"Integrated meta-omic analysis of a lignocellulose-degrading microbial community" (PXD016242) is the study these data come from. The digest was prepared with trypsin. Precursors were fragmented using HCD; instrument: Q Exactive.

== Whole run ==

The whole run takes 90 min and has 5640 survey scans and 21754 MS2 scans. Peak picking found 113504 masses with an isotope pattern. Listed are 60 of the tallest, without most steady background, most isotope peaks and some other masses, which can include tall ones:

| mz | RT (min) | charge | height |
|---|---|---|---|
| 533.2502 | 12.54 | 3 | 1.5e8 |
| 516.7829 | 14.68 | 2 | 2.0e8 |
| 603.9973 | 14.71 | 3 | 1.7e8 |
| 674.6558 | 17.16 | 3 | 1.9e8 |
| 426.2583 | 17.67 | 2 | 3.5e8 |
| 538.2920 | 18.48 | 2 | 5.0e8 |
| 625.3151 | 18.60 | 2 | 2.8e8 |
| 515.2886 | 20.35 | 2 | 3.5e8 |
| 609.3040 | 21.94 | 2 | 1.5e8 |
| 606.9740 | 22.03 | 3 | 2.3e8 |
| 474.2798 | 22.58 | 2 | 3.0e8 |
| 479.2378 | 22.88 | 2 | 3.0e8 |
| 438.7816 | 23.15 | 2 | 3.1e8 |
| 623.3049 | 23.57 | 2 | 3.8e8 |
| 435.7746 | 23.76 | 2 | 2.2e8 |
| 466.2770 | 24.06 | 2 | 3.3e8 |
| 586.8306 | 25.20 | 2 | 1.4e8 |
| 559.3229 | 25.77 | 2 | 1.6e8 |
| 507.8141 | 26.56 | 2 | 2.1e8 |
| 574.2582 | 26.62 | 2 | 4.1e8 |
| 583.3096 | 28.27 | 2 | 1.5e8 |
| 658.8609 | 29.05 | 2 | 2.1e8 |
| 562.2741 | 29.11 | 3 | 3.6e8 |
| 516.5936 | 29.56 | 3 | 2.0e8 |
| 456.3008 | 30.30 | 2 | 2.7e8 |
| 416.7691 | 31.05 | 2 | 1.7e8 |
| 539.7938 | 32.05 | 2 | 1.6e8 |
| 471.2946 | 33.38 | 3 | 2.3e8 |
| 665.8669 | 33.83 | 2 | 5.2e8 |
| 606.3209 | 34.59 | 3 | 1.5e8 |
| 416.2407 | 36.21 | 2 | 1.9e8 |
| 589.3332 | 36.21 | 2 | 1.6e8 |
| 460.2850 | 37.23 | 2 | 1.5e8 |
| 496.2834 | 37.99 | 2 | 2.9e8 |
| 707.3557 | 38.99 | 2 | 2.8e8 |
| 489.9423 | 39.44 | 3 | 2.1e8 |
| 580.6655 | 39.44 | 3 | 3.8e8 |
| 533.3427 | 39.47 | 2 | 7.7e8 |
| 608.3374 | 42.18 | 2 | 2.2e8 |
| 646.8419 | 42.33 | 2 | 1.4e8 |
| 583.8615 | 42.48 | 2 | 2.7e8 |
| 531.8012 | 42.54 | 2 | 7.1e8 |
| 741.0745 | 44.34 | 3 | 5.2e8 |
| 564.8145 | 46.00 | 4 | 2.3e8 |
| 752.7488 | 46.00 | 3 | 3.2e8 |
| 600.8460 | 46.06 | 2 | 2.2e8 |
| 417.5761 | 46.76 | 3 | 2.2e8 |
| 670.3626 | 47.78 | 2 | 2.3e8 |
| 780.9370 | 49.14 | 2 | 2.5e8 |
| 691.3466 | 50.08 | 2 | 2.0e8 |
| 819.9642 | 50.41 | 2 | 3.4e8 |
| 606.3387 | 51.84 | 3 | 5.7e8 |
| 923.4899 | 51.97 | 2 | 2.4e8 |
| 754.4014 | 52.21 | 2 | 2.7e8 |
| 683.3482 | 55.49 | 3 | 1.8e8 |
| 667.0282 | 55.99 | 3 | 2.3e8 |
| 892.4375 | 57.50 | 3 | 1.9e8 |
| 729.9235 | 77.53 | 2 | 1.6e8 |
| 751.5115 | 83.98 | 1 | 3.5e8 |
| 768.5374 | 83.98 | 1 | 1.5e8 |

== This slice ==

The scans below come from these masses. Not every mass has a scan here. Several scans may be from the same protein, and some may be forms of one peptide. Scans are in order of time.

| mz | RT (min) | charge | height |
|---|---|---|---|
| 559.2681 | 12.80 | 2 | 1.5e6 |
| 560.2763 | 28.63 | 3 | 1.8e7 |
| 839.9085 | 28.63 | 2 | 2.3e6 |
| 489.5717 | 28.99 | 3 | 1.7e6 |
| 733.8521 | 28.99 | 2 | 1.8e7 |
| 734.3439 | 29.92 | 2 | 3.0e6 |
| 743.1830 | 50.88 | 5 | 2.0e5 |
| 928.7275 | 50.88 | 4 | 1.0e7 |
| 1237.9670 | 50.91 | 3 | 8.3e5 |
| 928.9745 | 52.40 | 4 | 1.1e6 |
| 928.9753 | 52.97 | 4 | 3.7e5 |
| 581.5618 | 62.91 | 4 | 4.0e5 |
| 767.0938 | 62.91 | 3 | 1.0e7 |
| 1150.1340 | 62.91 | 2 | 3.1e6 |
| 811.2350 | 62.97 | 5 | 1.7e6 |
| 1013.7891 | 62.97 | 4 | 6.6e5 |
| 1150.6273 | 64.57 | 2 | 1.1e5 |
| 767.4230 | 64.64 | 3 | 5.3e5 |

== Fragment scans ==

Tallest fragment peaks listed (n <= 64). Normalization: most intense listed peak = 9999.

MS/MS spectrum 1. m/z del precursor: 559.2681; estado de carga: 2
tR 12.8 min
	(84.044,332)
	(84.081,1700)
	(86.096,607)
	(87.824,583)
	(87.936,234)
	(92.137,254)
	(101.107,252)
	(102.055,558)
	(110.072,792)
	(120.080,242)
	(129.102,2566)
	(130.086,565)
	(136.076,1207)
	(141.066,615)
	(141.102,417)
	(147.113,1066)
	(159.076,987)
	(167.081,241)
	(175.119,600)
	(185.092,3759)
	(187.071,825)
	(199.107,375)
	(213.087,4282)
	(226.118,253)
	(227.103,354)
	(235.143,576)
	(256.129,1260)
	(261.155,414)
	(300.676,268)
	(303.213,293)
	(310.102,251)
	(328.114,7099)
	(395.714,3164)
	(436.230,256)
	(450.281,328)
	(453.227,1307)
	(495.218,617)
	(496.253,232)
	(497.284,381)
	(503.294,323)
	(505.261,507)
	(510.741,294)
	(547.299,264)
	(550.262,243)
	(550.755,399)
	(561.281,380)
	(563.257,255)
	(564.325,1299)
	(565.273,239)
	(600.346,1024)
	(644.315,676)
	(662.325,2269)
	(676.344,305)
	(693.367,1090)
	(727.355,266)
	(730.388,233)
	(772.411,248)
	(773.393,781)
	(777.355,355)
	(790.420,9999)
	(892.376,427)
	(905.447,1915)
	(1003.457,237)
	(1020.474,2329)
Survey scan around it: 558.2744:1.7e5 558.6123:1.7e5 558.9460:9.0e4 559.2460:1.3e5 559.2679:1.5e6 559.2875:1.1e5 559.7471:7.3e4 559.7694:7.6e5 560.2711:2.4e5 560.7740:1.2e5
Peptide: PDDPENFRK (firm, 99%)
Fragment annotation:
84.044 → immonium E-H2O
84.081 → immonium K-NH3
101.107 → immonium K
102.055 → immonium E
120.080 → immonium F
129.102 → y1-H2O+
130.086 → y1-NH3+
147.113 → y1+
185.092 → a2+
199.107 → internal-PE-CO
213.087 → b2+
227.103 → internal-PE
303.213 → y2+
310.102 → b3-H2O+
328.114 → b3+
395.714 → y6++
450.281 → y3+
453.227 → y7++
510.741 → y8++
547.299 → y4-NH3+
550.262 → precursor-H2O++
550.755 → precursor-NH3++
564.325 → y4+
644.315 → internal-PENFR
676.344 → y5-NH3+
693.367 → y5+
772.411 → y6-H2O+
773.393 → y6-NH3+
790.420 → y6+
905.447 → y7+
1020.474 → y8+

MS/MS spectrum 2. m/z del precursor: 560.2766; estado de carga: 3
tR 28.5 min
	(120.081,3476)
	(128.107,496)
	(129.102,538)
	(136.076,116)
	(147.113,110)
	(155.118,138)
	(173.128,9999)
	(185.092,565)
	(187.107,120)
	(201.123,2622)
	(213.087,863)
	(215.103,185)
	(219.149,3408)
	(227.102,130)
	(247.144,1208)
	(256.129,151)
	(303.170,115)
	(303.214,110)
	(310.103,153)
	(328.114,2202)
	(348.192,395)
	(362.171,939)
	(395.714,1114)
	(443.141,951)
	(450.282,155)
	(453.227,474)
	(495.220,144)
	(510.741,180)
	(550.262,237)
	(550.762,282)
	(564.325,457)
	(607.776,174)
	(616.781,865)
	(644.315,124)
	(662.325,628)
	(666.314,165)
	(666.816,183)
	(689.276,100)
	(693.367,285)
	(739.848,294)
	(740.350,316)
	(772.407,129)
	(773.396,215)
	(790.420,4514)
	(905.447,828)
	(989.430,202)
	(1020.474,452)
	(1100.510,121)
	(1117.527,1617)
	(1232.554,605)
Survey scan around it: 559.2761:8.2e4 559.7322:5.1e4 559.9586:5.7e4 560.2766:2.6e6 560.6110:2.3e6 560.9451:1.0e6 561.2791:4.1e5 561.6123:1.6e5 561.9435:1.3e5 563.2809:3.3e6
Compared with scan 1, this peptide measures about 561.29 Da heavier. The peaks in common include scan 1's y4+, y5+, y6+, y6++, y7+, y7++, y8+ and y8++.
Peptide: TVFVDPDDPENFRK (firm, 99%)
Fragment annotation:
120.081 → immonium F
129.102 → y1-H2O+
147.113 → y1+
173.128 → a2+
185.092 → internal-DP-CO
187.107 → internal-VD-CO
201.123 → b2+
213.087 → internal-DP
215.103 → internal-VD
219.149 → internal-VF-CO
227.102 → internal-PE
247.144 → internal-VF
303.214 → y2+
328.114 → internal-DPD
348.192 → b3+
362.171 → internal-FVD
395.714 → y6++
443.141 → internal-DPDD
450.282 → y3+
453.227 → y7++
510.741 → y8++
550.262 → y9-H2O++
550.762 → y9-H2O++ isotope
564.325 → y4+
607.776 → y10-H2O++
616.781 → y10++
644.315 → internal-PENFR
666.314 → y11++
666.816 → y11++ isotope
693.367 → y5+
739.848 → y12++
740.350 → y12++ isotope
772.407 → y6-H2O+
773.396 → y6-NH3+
790.420 → y6+
905.447 → y7+
1020.474 → y8+
1100.510 → y9-NH3+
1117.527 → y9+
1232.554 → y10+

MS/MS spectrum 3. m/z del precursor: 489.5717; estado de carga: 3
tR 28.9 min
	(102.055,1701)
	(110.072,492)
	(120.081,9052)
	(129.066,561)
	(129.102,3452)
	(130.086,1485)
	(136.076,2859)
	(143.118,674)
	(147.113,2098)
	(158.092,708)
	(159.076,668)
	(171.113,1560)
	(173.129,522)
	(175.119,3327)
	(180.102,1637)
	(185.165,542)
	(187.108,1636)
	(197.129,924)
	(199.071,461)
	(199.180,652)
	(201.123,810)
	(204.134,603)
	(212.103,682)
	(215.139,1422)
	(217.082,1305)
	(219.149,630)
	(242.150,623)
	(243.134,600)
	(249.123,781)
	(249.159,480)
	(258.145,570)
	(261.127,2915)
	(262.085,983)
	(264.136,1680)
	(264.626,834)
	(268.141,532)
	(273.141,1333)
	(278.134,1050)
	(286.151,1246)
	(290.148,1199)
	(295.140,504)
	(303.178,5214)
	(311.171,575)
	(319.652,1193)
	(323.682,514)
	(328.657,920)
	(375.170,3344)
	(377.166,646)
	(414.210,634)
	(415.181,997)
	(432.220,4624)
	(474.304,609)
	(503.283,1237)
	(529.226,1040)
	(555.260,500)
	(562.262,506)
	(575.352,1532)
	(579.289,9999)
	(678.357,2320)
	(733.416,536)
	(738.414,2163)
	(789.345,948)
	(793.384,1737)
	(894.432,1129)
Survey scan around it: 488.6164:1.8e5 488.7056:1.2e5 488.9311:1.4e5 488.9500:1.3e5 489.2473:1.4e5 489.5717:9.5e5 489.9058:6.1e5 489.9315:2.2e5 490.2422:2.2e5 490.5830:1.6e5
Peptide: IM(ox)NPTTDVFEQR (firm, 99%)
Fragment annotation:
102.055 → immonium E
120.081 → immonium F
158.092 → y1-NH3+
175.119 → y1+
197.129 → b2-CH4SO+
199.071 → internal-TD-H2O
212.103 → internal-NP
217.082 → internal-TD
261.127 → b2+
262.085 → internal-M(ox)N
286.151 → y2-NH3+
290.148 → y4++
303.178 → y2+
311.171 → b3-CH4SO+
375.170 → b3+
414.210 → y3-H2O+
415.181 → internal-PTTD
432.220 → y3+
555.260 → b5-H2O+
562.262 → y4-NH3+
579.289 → y4+
678.357 → y5+
789.345 → b7+
793.384 → y6+
894.432 → y7+

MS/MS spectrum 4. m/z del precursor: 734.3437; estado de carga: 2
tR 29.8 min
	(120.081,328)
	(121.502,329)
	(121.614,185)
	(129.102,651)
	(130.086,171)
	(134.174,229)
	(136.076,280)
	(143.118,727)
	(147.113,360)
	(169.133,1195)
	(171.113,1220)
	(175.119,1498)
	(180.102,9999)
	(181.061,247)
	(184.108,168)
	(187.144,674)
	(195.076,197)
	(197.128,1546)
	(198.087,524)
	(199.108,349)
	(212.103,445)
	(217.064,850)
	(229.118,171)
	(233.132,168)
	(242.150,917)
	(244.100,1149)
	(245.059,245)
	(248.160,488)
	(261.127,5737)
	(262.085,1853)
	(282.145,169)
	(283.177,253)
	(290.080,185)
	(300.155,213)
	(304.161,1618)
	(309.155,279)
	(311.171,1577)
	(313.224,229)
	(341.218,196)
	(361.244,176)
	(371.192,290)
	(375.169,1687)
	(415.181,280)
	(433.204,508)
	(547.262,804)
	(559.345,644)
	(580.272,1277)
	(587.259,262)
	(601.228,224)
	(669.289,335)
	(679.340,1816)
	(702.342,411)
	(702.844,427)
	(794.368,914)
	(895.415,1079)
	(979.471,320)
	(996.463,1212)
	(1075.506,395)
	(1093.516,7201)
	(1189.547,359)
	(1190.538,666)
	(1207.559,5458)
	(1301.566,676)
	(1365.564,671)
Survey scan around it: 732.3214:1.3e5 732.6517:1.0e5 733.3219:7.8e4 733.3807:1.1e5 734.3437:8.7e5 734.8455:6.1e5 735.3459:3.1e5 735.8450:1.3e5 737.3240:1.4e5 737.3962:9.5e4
Against scan 3, this peptide measures about 0.98 Da heavier. Recurring here: that scan's b2+, b3+ and y1+. Moved by the same mass: scan 3's y2+ to 304.161, y3+ to 433.204, y4+ to 580.272, y5+ to 679.340, y6+ to 794.368.
Peptide: IM(ox)NPTTDVFEQ(deam)R (firm, 99%)
Fragment annotation:
120.081 → immonium F
171.113 → internal-PT-CO
175.119 → y1+
184.108 → internal-NP-CO
197.128 → b2-CH4SO+
199.108 → internal-PT
212.103 → internal-NP
233.132 → a2+
261.127 → b2+
262.085 → internal-M(ox)N
282.145 → internal-PTT-H2O
300.155 → internal-PTT
304.161 → y2+
311.171 → b3-CH4SO+
375.169 → b3+
415.181 → internal-PTTD
433.204 → y3+
547.262 → y9++
580.272 → y4+
669.289 → y11-NH3++
679.340 → y5+
702.342 → precursor-CH4SO++
702.844 → precursor-CH4SO++ isotope
794.368 → y6+
895.415 → y7+
996.463 → y8+
1075.506 → y9-H2O+
1093.516 → y9+
1189.547 → y10-H2O+
1190.538 → y10-NH3+
1207.559 → y10+

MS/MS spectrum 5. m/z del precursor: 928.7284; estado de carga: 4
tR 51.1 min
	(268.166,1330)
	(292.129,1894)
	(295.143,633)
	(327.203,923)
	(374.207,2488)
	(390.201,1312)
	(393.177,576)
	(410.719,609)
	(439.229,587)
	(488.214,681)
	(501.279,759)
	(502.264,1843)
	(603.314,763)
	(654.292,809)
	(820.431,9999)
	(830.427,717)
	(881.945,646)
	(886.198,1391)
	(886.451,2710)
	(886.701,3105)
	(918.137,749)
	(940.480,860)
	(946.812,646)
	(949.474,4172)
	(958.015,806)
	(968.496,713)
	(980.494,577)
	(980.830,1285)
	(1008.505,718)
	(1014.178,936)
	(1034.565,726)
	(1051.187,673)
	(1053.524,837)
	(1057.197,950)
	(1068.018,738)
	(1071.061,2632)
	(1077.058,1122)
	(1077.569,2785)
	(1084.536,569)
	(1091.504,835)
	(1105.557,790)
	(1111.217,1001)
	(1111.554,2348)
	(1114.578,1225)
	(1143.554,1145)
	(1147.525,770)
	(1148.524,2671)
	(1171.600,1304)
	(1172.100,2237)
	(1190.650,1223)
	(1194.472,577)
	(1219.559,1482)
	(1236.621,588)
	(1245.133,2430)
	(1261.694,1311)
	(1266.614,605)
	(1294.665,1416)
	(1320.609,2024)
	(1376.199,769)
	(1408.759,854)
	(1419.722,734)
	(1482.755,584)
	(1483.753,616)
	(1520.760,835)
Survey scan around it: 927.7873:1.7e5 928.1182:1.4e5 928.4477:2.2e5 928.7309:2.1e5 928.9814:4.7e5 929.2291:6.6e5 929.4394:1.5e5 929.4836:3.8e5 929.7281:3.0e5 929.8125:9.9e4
Peptide: AVPIYQTTSYVFNSPEHAANLFALKEPGNIYTR (firm, 99%)
Fragment annotation:
268.166 → b3+
292.129 → internal-YQ
374.207 → internal-PIY
393.177 → internal-YQT
410.719 → y7++
439.229 → y3+
502.264 → internal-PIYQ
603.314 → internal-PIYQT
820.431 → y7+
830.427 → y22+++
886.198 → y31++++
886.451 → y31++++ isotope
886.701 → y31++++ 2nd isotope
946.812 → y25+++
949.474 → y8+
958.015 → y17++
980.494 → y26+++
980.830 → y26+++ isotope
1014.178 → y27+++
1071.061 → y19++
1077.569 → y9+
1111.217 → y29+++
1111.554 → y29+++ isotope
1114.578 → y20++
1143.554 → b21-H2O++
1171.600 → y21++
1172.100 → y21++ isotope
1190.650 → y10+
1236.621 → y22-NH3++
1245.133 → y22++
1261.694 → y11+
1294.665 → y23++
1376.199 → y24++
1408.759 → y12+
1419.722 → y25++
1520.760 → y27++

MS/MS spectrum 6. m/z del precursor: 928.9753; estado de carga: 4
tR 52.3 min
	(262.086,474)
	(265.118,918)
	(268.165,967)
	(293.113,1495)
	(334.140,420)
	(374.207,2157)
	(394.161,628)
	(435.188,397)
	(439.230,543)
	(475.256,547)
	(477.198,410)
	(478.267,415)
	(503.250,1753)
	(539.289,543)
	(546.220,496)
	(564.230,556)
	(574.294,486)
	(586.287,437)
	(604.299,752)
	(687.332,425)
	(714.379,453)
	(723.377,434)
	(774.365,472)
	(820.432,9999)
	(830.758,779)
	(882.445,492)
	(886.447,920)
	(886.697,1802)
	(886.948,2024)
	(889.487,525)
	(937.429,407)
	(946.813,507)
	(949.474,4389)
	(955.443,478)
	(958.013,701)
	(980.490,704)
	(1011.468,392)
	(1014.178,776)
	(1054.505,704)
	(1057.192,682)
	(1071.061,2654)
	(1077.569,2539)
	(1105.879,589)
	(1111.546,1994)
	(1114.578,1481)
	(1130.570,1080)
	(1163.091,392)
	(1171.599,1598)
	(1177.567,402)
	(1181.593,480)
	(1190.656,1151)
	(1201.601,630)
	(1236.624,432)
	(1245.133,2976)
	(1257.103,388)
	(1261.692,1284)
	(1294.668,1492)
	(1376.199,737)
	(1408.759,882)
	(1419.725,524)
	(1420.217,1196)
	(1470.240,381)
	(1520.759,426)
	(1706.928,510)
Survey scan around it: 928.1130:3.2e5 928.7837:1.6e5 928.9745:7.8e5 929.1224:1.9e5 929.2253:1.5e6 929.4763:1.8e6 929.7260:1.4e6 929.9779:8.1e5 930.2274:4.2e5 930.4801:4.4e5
Peptide: AVPIYQTTSYVFNSPEHAANLFALKEPGNIYTR at M+1 (tentative, 60%) or AVPIYQ(deam)TTSYVFNSPEHAANLFALKEPGNIYTR (speculative, 25%)
A deamidated peptide is hard to tell from a heavier isotope of the unmodified one.
Fragment annotation for the first candidate:
265.118 → internal-YT
268.165 → b3+
374.207 → internal-PIY
439.230 → y3+
539.289 → y9++
714.379 → y19+++
723.377 → y6+
820.432 → y7+
889.487 → y16++
946.813 → y25+++
949.474 → y8+
958.013 → y17++
980.490 → y26+++
1014.178 → y27+++
1071.061 → y19++
1077.569 → y9+
1114.578 → y20++
1163.091 → y21-NH3++
1171.599 → y21++
1190.656 → y10+
1236.624 → y22-NH3++
1245.133 → y22++
1261.692 → y11+
1294.668 → y23++
1376.199 → y24++
1408.759 → y12+
1419.725 → y25++
1420.217 → y25++ isotope
1470.240 → y26++
1520.759 → y27++
1706.928 → y15+

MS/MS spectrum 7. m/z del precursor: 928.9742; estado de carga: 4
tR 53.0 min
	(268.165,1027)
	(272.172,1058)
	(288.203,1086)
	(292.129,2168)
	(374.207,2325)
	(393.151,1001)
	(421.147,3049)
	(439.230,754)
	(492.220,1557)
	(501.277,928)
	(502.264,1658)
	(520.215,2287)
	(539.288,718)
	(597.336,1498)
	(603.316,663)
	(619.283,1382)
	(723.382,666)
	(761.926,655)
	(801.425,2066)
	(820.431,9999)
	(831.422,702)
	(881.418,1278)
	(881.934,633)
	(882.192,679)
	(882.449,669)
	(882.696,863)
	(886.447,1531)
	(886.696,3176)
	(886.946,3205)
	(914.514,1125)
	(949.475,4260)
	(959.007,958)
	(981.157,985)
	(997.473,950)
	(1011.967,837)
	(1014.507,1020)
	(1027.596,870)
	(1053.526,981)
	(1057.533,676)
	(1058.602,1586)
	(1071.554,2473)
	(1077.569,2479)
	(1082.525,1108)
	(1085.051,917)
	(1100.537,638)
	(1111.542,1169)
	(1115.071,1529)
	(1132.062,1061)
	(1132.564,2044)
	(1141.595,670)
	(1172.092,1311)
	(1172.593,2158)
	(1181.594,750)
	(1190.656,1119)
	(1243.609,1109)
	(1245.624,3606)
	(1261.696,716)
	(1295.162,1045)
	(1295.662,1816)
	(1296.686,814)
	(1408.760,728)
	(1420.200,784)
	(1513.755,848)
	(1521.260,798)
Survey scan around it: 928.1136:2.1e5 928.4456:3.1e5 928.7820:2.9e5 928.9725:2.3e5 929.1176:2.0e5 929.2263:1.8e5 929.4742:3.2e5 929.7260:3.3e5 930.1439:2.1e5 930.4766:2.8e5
Relative to scan 5, the neutral mass is about 0.98 Da heavier. Shared peaks include that scan's b3+, y3+, y7+, y8+, y9+, y10+, y11+ and y12+. Moved by the same mass, divided by the ion's charge: that scan's y19++ to 1071.554, y20++ to 1115.071, y21++ to 1172.092, y22++ to 1245.624, y23++ to 1295.162.
Peptide: AVPIYQTTSYVFNSPEHAAN(deam)LFALKEPGNIYTR (good, 85%)
Fragment annotation:
268.165 → b3+
374.207 → internal-PIY
439.230 → y3+
502.264 → internal-PIYQ
539.288 → y9++
603.316 → internal-PIYQT
723.382 → y6+
820.431 → y7+
886.447 → y31++++
886.696 → y31++++ isotope
886.946 → y31++++ 2nd isotope
949.475 → y8+
1014.507 → y27+++
1071.554 → y19++
1077.569 → y9+
1111.542 → y29+++
1115.071 → y20++
1172.092 → y21++
1172.593 → y21++ isotope
1181.594 → y31+++
1190.656 → y10+
1245.624 → y22++
1261.696 → y11+
1295.162 → y23++
1295.662 → y23++ isotope
1408.760 → y12+
1420.200 → y25++
1521.260 → y27++

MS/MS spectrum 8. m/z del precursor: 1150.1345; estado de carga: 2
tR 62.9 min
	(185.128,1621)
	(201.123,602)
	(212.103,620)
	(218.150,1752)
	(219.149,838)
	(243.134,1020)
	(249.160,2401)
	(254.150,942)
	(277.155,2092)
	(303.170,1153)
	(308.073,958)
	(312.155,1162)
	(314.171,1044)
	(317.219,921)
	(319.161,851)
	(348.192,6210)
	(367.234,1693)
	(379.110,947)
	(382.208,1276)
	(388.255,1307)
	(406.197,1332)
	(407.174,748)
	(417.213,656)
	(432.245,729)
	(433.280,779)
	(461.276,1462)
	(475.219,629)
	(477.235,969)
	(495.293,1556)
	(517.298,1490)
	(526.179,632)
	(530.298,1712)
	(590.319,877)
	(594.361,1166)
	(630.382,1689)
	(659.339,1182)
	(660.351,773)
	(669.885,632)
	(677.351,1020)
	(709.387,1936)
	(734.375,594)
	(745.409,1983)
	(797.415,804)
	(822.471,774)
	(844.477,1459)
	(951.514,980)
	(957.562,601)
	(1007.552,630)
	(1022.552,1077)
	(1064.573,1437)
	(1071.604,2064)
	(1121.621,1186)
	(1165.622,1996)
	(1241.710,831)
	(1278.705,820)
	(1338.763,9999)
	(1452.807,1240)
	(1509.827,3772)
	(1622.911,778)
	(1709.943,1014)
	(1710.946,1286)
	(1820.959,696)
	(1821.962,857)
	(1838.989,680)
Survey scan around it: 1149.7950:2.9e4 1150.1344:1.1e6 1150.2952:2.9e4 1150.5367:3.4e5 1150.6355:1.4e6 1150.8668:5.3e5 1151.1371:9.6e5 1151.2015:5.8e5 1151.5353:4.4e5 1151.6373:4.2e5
Peptide: ALYIESLGNPGINIVDIEAVAK (firm, 99%)
Fragment annotation:
185.128 → b2+
201.123 → y2-NH3+
212.103 → internal-NP
218.150 → y2+
243.134 → internal-IE
249.160 → internal-LY-CO
277.155 → internal-LY
314.171 → internal-IEA
317.219 → y3+
348.192 → b3+
382.208 → internal-LGNP
388.255 → y4+
406.197 → internal-YIE
433.280 → a4+
461.276 → b4+
495.293 → internal-PGINI
517.298 → y5+
590.319 → b5+
594.361 → internal-PGINIV
630.382 → y6+
659.339 → b6-H2O+
669.885 → y13++
677.351 → b6+
745.409 → y7+
844.477 → y8+
957.562 → y9+
1071.604 → y10+
1241.710 → y12+
1338.763 → y13+
1452.807 → y14+
1509.827 → y15+
1622.911 → y16+
1709.943 → y17+
1710.946 → y17+ isotope
1820.959 → y18-H2O+
1821.962 → y18-NH3+
1838.989 → y18+

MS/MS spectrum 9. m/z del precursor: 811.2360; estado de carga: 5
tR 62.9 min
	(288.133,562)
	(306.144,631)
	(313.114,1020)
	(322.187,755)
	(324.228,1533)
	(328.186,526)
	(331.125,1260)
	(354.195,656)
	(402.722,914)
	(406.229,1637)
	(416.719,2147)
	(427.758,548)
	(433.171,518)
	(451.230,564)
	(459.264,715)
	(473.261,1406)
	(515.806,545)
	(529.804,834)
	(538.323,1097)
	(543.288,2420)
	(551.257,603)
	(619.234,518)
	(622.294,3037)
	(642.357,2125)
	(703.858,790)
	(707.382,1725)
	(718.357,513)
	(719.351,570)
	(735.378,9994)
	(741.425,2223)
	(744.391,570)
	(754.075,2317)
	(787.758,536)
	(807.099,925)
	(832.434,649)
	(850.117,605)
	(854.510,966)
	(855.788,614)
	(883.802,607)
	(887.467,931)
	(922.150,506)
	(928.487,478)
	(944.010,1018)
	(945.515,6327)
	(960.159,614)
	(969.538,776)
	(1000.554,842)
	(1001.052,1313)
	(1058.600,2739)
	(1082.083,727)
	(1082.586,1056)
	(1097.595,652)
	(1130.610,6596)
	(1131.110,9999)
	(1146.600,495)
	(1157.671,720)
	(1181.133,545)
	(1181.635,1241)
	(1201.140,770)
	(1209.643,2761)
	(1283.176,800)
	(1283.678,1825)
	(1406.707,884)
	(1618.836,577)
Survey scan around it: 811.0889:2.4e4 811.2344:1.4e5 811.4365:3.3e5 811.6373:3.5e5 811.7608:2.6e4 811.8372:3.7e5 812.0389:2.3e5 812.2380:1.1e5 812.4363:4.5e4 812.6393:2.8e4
Peptide: IAHENGIPLIVDNTFGTPYLIRPFEFGADIVVHSATK (firm, 99%)
Fragment annotation:
288.133 → internal-TFG-H2O
306.144 → internal-TFG
313.114 → internal-DNT-H2O
322.187 → b3+
324.228 → internal-IPL
328.186 → internal-IVD
331.125 → internal-DNT
406.229 → y4+
416.719 → b8++
427.758 → y8++
451.230 → b4+
473.261 → b9++
529.804 → b10++
538.323 → internal-PLIVD
543.288 → y5+
622.294 → b6+
642.357 → y6+
707.382 → a7+
718.357 → b7-NH3+
735.378 → b7+
741.425 → y7+
744.391 → b14++
754.075 → y20+++
787.758 → y21+++
832.434 → b8+
854.510 → y8+
855.788 → y23+++
887.467 → y16++
928.487 → b9-NH3+
944.010 → y17++
945.515 → b9+
969.538 → y9+
1000.554 → y18++
1001.052 → y18++ isotope
1058.600 → b10+
1082.083 → y19++
1082.586 → y19++ isotope
1097.595 → y11+
1130.610 → y20++
1131.110 → b21-H2O++
1157.671 → b11+
1181.133 → y21++
1181.635 → y21++ isotope
1201.140 → y22-NH3++
1209.643 → y22++
1283.176 → y23++
1283.678 → y23++ isotope

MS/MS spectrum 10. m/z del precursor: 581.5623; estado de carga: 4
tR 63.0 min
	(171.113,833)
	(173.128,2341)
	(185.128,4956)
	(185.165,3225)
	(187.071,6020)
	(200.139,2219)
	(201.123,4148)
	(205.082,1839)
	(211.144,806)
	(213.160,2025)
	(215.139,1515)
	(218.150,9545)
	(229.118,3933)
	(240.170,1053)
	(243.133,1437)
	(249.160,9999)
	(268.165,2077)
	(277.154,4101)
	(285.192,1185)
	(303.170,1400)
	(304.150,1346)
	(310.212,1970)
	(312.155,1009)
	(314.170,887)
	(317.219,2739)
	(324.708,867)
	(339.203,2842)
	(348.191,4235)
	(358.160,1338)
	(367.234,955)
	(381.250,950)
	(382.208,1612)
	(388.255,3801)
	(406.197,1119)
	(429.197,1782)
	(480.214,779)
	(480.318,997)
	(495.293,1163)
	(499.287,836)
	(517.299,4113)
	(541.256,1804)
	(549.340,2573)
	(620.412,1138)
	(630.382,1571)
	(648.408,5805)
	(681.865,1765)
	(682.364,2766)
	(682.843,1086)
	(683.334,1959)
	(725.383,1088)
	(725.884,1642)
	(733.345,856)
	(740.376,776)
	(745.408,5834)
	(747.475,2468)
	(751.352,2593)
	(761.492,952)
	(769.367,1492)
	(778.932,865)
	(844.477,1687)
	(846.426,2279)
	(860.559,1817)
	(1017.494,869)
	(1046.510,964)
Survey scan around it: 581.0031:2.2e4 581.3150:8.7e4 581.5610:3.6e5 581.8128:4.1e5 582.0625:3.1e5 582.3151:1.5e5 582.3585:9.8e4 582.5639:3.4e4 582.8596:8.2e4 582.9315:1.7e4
Peptide: ALYIESLGNPGINIVDIEAVAK, carrying an aluminium ion in place of three protons (+23.958 Da) at an undetermined site (tentative, 40%)
Fragment annotation:
185.128 → b2+
200.139 → y2-H2O+
201.123 → y2-NH3+
218.150 → y2+
268.165 → internal-PGI
314.170 → internal-IEA
317.219 → y3+
348.191 → b3+
382.208 → internal-LGNP
388.255 → y4+
406.197 → internal-YIE
495.293 → internal-PGINI
499.287 → y5-H2O+
517.299 → y5+
630.382 → y6+
681.865 → y13++
682.364 → y13++ isotope
751.352 → y7-H2O+
769.367 → y7+

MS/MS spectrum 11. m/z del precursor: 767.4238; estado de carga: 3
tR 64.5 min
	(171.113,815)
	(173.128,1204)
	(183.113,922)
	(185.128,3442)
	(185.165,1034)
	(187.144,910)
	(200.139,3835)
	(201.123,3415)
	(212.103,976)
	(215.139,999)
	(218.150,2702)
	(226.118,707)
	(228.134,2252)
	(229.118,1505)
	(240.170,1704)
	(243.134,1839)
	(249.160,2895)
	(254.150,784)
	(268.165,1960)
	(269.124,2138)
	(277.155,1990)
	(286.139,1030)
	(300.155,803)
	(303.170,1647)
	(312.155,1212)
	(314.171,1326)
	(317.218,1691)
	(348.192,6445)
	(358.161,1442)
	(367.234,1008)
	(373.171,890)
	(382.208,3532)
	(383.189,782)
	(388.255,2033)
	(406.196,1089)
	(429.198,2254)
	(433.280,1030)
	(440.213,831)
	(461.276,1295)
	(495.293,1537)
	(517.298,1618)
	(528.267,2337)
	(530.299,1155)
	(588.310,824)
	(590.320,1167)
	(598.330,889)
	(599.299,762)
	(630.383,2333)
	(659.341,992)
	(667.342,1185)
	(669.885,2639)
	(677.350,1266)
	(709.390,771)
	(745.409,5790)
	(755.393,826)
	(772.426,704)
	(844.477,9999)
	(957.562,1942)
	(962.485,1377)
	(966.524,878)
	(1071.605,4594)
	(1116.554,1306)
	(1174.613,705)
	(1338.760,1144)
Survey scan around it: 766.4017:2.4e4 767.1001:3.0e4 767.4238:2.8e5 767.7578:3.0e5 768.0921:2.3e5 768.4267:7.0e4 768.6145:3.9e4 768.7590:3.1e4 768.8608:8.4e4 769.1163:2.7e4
Compared with scan 8, the neutral mass is about 1.00 Da heavier. Recurring here: that scan's y5+, y6+, y7+, y8+, y9+, y10+, y13+ and y13++.
Peptide: ALYIESLGN(deam)PGINIVDIEAVAK (good, 90%) or ALYIESLGNPGINIVDIEAVAK at M+1 (speculative, 10%)
A deamidated peptide is hard to tell from a heavier isotope of the unmodified one.
Fragment annotation for the first candidate:
171.113 → internal-LG
185.128 → b2+
200.139 → y2-H2O+
201.123 → y2-NH3+
215.139 → internal-IE-CO
218.150 → y2+
228.134 → internal-IN
229.118 → internal-DI
243.134 → internal-IE
249.160 → internal-LY-CO
268.165 → internal-PGI
277.155 → internal-LY
286.139 → internal-LGN(deam)
300.155 → internal-EAV
314.171 → internal-IEA
317.218 → y3+
348.192 → b3+
358.161 → internal-DIE
373.171 → internal-SLGN(deam)
382.208 → internal-PGIN
388.255 → y4+
406.196 → internal-YIE
429.198 → internal-DIEA
433.280 → a4+
461.276 → b4+
495.293 → internal-PGINI
517.298 → y5+
590.320 → b5+
630.383 → y6+
659.341 → b6-H2O+
669.885 → y13++
677.350 → b6+
745.409 → y7+
772.426 → b7-H2O+
844.477 → y8+
957.562 → y9+
962.485 → b9+
1071.605 → y10+
1116.554 → b11+
1338.760 → y13+

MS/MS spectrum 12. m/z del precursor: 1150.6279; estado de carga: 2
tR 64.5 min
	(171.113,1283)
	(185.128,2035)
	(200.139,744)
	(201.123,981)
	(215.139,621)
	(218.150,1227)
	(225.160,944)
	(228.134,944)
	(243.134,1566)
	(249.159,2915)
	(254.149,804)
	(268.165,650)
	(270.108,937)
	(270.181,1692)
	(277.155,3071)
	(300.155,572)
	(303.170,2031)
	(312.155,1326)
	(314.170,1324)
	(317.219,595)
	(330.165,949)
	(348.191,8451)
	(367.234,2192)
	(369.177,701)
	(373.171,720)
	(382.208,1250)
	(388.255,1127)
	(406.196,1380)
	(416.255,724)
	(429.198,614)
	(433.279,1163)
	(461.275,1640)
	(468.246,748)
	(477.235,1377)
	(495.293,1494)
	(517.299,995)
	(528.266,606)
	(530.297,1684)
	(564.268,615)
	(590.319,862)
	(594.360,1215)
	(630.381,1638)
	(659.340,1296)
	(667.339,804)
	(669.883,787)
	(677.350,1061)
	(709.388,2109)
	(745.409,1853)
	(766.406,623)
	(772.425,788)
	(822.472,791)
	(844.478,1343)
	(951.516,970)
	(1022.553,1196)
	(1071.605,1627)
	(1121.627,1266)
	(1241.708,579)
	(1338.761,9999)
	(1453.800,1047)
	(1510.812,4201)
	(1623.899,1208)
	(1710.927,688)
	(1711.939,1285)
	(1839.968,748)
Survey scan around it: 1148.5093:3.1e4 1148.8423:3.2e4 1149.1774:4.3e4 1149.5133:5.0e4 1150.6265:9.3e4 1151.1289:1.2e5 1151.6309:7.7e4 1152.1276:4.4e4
The same neutral mass as scan 11, in a different charge state and at about the same time. Recurring here: scan 11's y4+, y5+, y6+, y7+, y8+, y10+, y13+ and y13++.
Peptide: ALYIESLGN(deam)PGINIVDIEAVAK (firm, 99%)
Fragment annotation:
171.113 → internal-LG
185.128 → b2+
200.139 → y2-H2O+
201.123 → y2-NH3+
215.139 → internal-IE-CO
218.150 → y2+
228.134 → internal-IN
243.134 → internal-IE
249.159 → internal-LY-CO
268.165 → internal-PGI
270.108 → internal-GN(deam)P
277.155 → internal-LY
300.155 → internal-EAV
312.155 → internal-IES-H2O
314.170 → internal-IEA
317.219 → y3+
330.165 → internal-IES
348.191 → b3+
373.171 → internal-SLGN(deam)
382.208 → internal-PGIN
388.255 → y4+
406.196 → internal-YIE
429.198 → internal-DIEA
433.279 → a4+
461.275 → b4+
495.293 → internal-PGINI
517.299 → y5+
590.319 → b5+
594.360 → internal-PGINIV
630.381 → y6+
659.340 → b6-H2O+
669.883 → y13++
677.350 → b6+
745.409 → y7+
772.425 → b7-H2O+
844.478 → y8+
1071.605 → y10+
1241.708 → y12+
1338.761 → y13+
1453.800 → y14+
1510.812 → y15+
1623.899 → y16+
1710.927 → y17+
1711.939 → y17+ isotope
1839.968 → y18+

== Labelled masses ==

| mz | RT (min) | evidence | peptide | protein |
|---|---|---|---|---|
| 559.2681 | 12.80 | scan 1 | PDDPENFRK | O-acetylhomoserine/O-acetylserine sulfhydrylase (A3DGI4) |
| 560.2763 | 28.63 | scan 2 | TVFVDPDDPENFRK | O-acetylhomoserine/O-acetylserine sulfhydrylase (A3DGI4) |
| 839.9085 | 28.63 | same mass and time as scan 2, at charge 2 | TVFVDPDDPENFRK | O-acetylhomoserine/O-acetylserine sulfhydrylase (A3DGI4) |
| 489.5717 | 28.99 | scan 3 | IM(ox)NPTTDVFEQR | O-acetylhomoserine/O-acetylserine sulfhydrylase (A3DGI4) |
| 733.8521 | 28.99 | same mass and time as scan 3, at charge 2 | IM(ox)NPTTDVFEQR | O-acetylhomoserine/O-acetylserine sulfhydrylase (A3DGI4) |
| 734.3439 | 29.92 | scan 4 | IM(ox)NPTTDVFEQ(deam)R | O-acetylhomoserine/O-acetylserine sulfhydrylase (A3DGI4) |
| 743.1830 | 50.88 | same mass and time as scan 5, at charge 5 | AVPIYQTTSYVFNSPEHAANLFALKEPGNIYTR | O-acetylhomoserine/O-acetylserine sulfhydrylase (A3DGI4) |
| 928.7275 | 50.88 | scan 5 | AVPIYQTTSYVFNSPEHAANLFALKEPGNIYTR | O-acetylhomoserine/O-acetylserine sulfhydrylase (A3DGI4) |
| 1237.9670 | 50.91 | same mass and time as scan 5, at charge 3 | AVPIYQTTSYVFNSPEHAANLFALKEPGNIYTR | O-acetylhomoserine/O-acetylserine sulfhydrylase (A3DGI4) |
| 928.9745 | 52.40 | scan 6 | AVPIYQTTSYVFNSPEHAANLFALKEPGNIYTR at M+1 (uncertain) | O-acetylhomoserine/O-acetylserine sulfhydrylase (A3DGI4) |
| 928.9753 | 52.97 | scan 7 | AVPIYQTTSYVFNSPEHAAN(deam)LFALKEPGNIYTR | O-acetylhomoserine/O-acetylserine sulfhydrylase (A3DGI4) |
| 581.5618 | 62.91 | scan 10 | ALYIESLGNPGINIVDIEAVAK, carrying an aluminium ion in place of three protons (+23.958 Da) at an undetermined site (only a guess) | O-acetylhomoserine/O-acetylserine sulfhydrylase (A3DGI4), if the peptide is right |
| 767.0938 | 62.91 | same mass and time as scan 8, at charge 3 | ALYIESLGNPGINIVDIEAVAK | O-acetylhomoserine/O-acetylserine sulfhydrylase (A3DGI4) |
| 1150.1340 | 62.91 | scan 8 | ALYIESLGNPGINIVDIEAVAK | O-acetylhomoserine/O-acetylserine sulfhydrylase (A3DGI4) |
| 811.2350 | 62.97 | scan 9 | IAHENGIPLIVDNTFGTPYLIRPFEFGADIVVHSATK | O-acetylhomoserine/O-acetylserine sulfhydrylase (A3DGI4) |
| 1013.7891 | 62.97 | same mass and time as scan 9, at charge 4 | IAHENGIPLIVDNTFGTPYLIRPFEFGADIVVHSATK | O-acetylhomoserine/O-acetylserine sulfhydrylase (A3DGI4) |
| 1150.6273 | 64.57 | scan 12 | ALYIESLGN(deam)PGINIVDIEAVAK | O-acetylhomoserine/O-acetylserine sulfhydrylase (A3DGI4) |
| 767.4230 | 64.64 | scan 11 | ALYIESLGN(deam)PGINIVDIEAVAK | O-acetylhomoserine/O-acetylserine sulfhydrylase (A3DGI4) |

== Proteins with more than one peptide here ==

- Scans 1, 2, 3, 4, 5, 6, 7, 8, 9, 11 and 12: 6 peptides of O-acetylhomoserine/O-acetylserine sulfhydrylase (Cthe_1842, A3DGI4, Acetivibrio thermocellus). These scans cover residues 27-71, 130-143 and 151-209 of its 430 residues. Scan 10 may belong here too.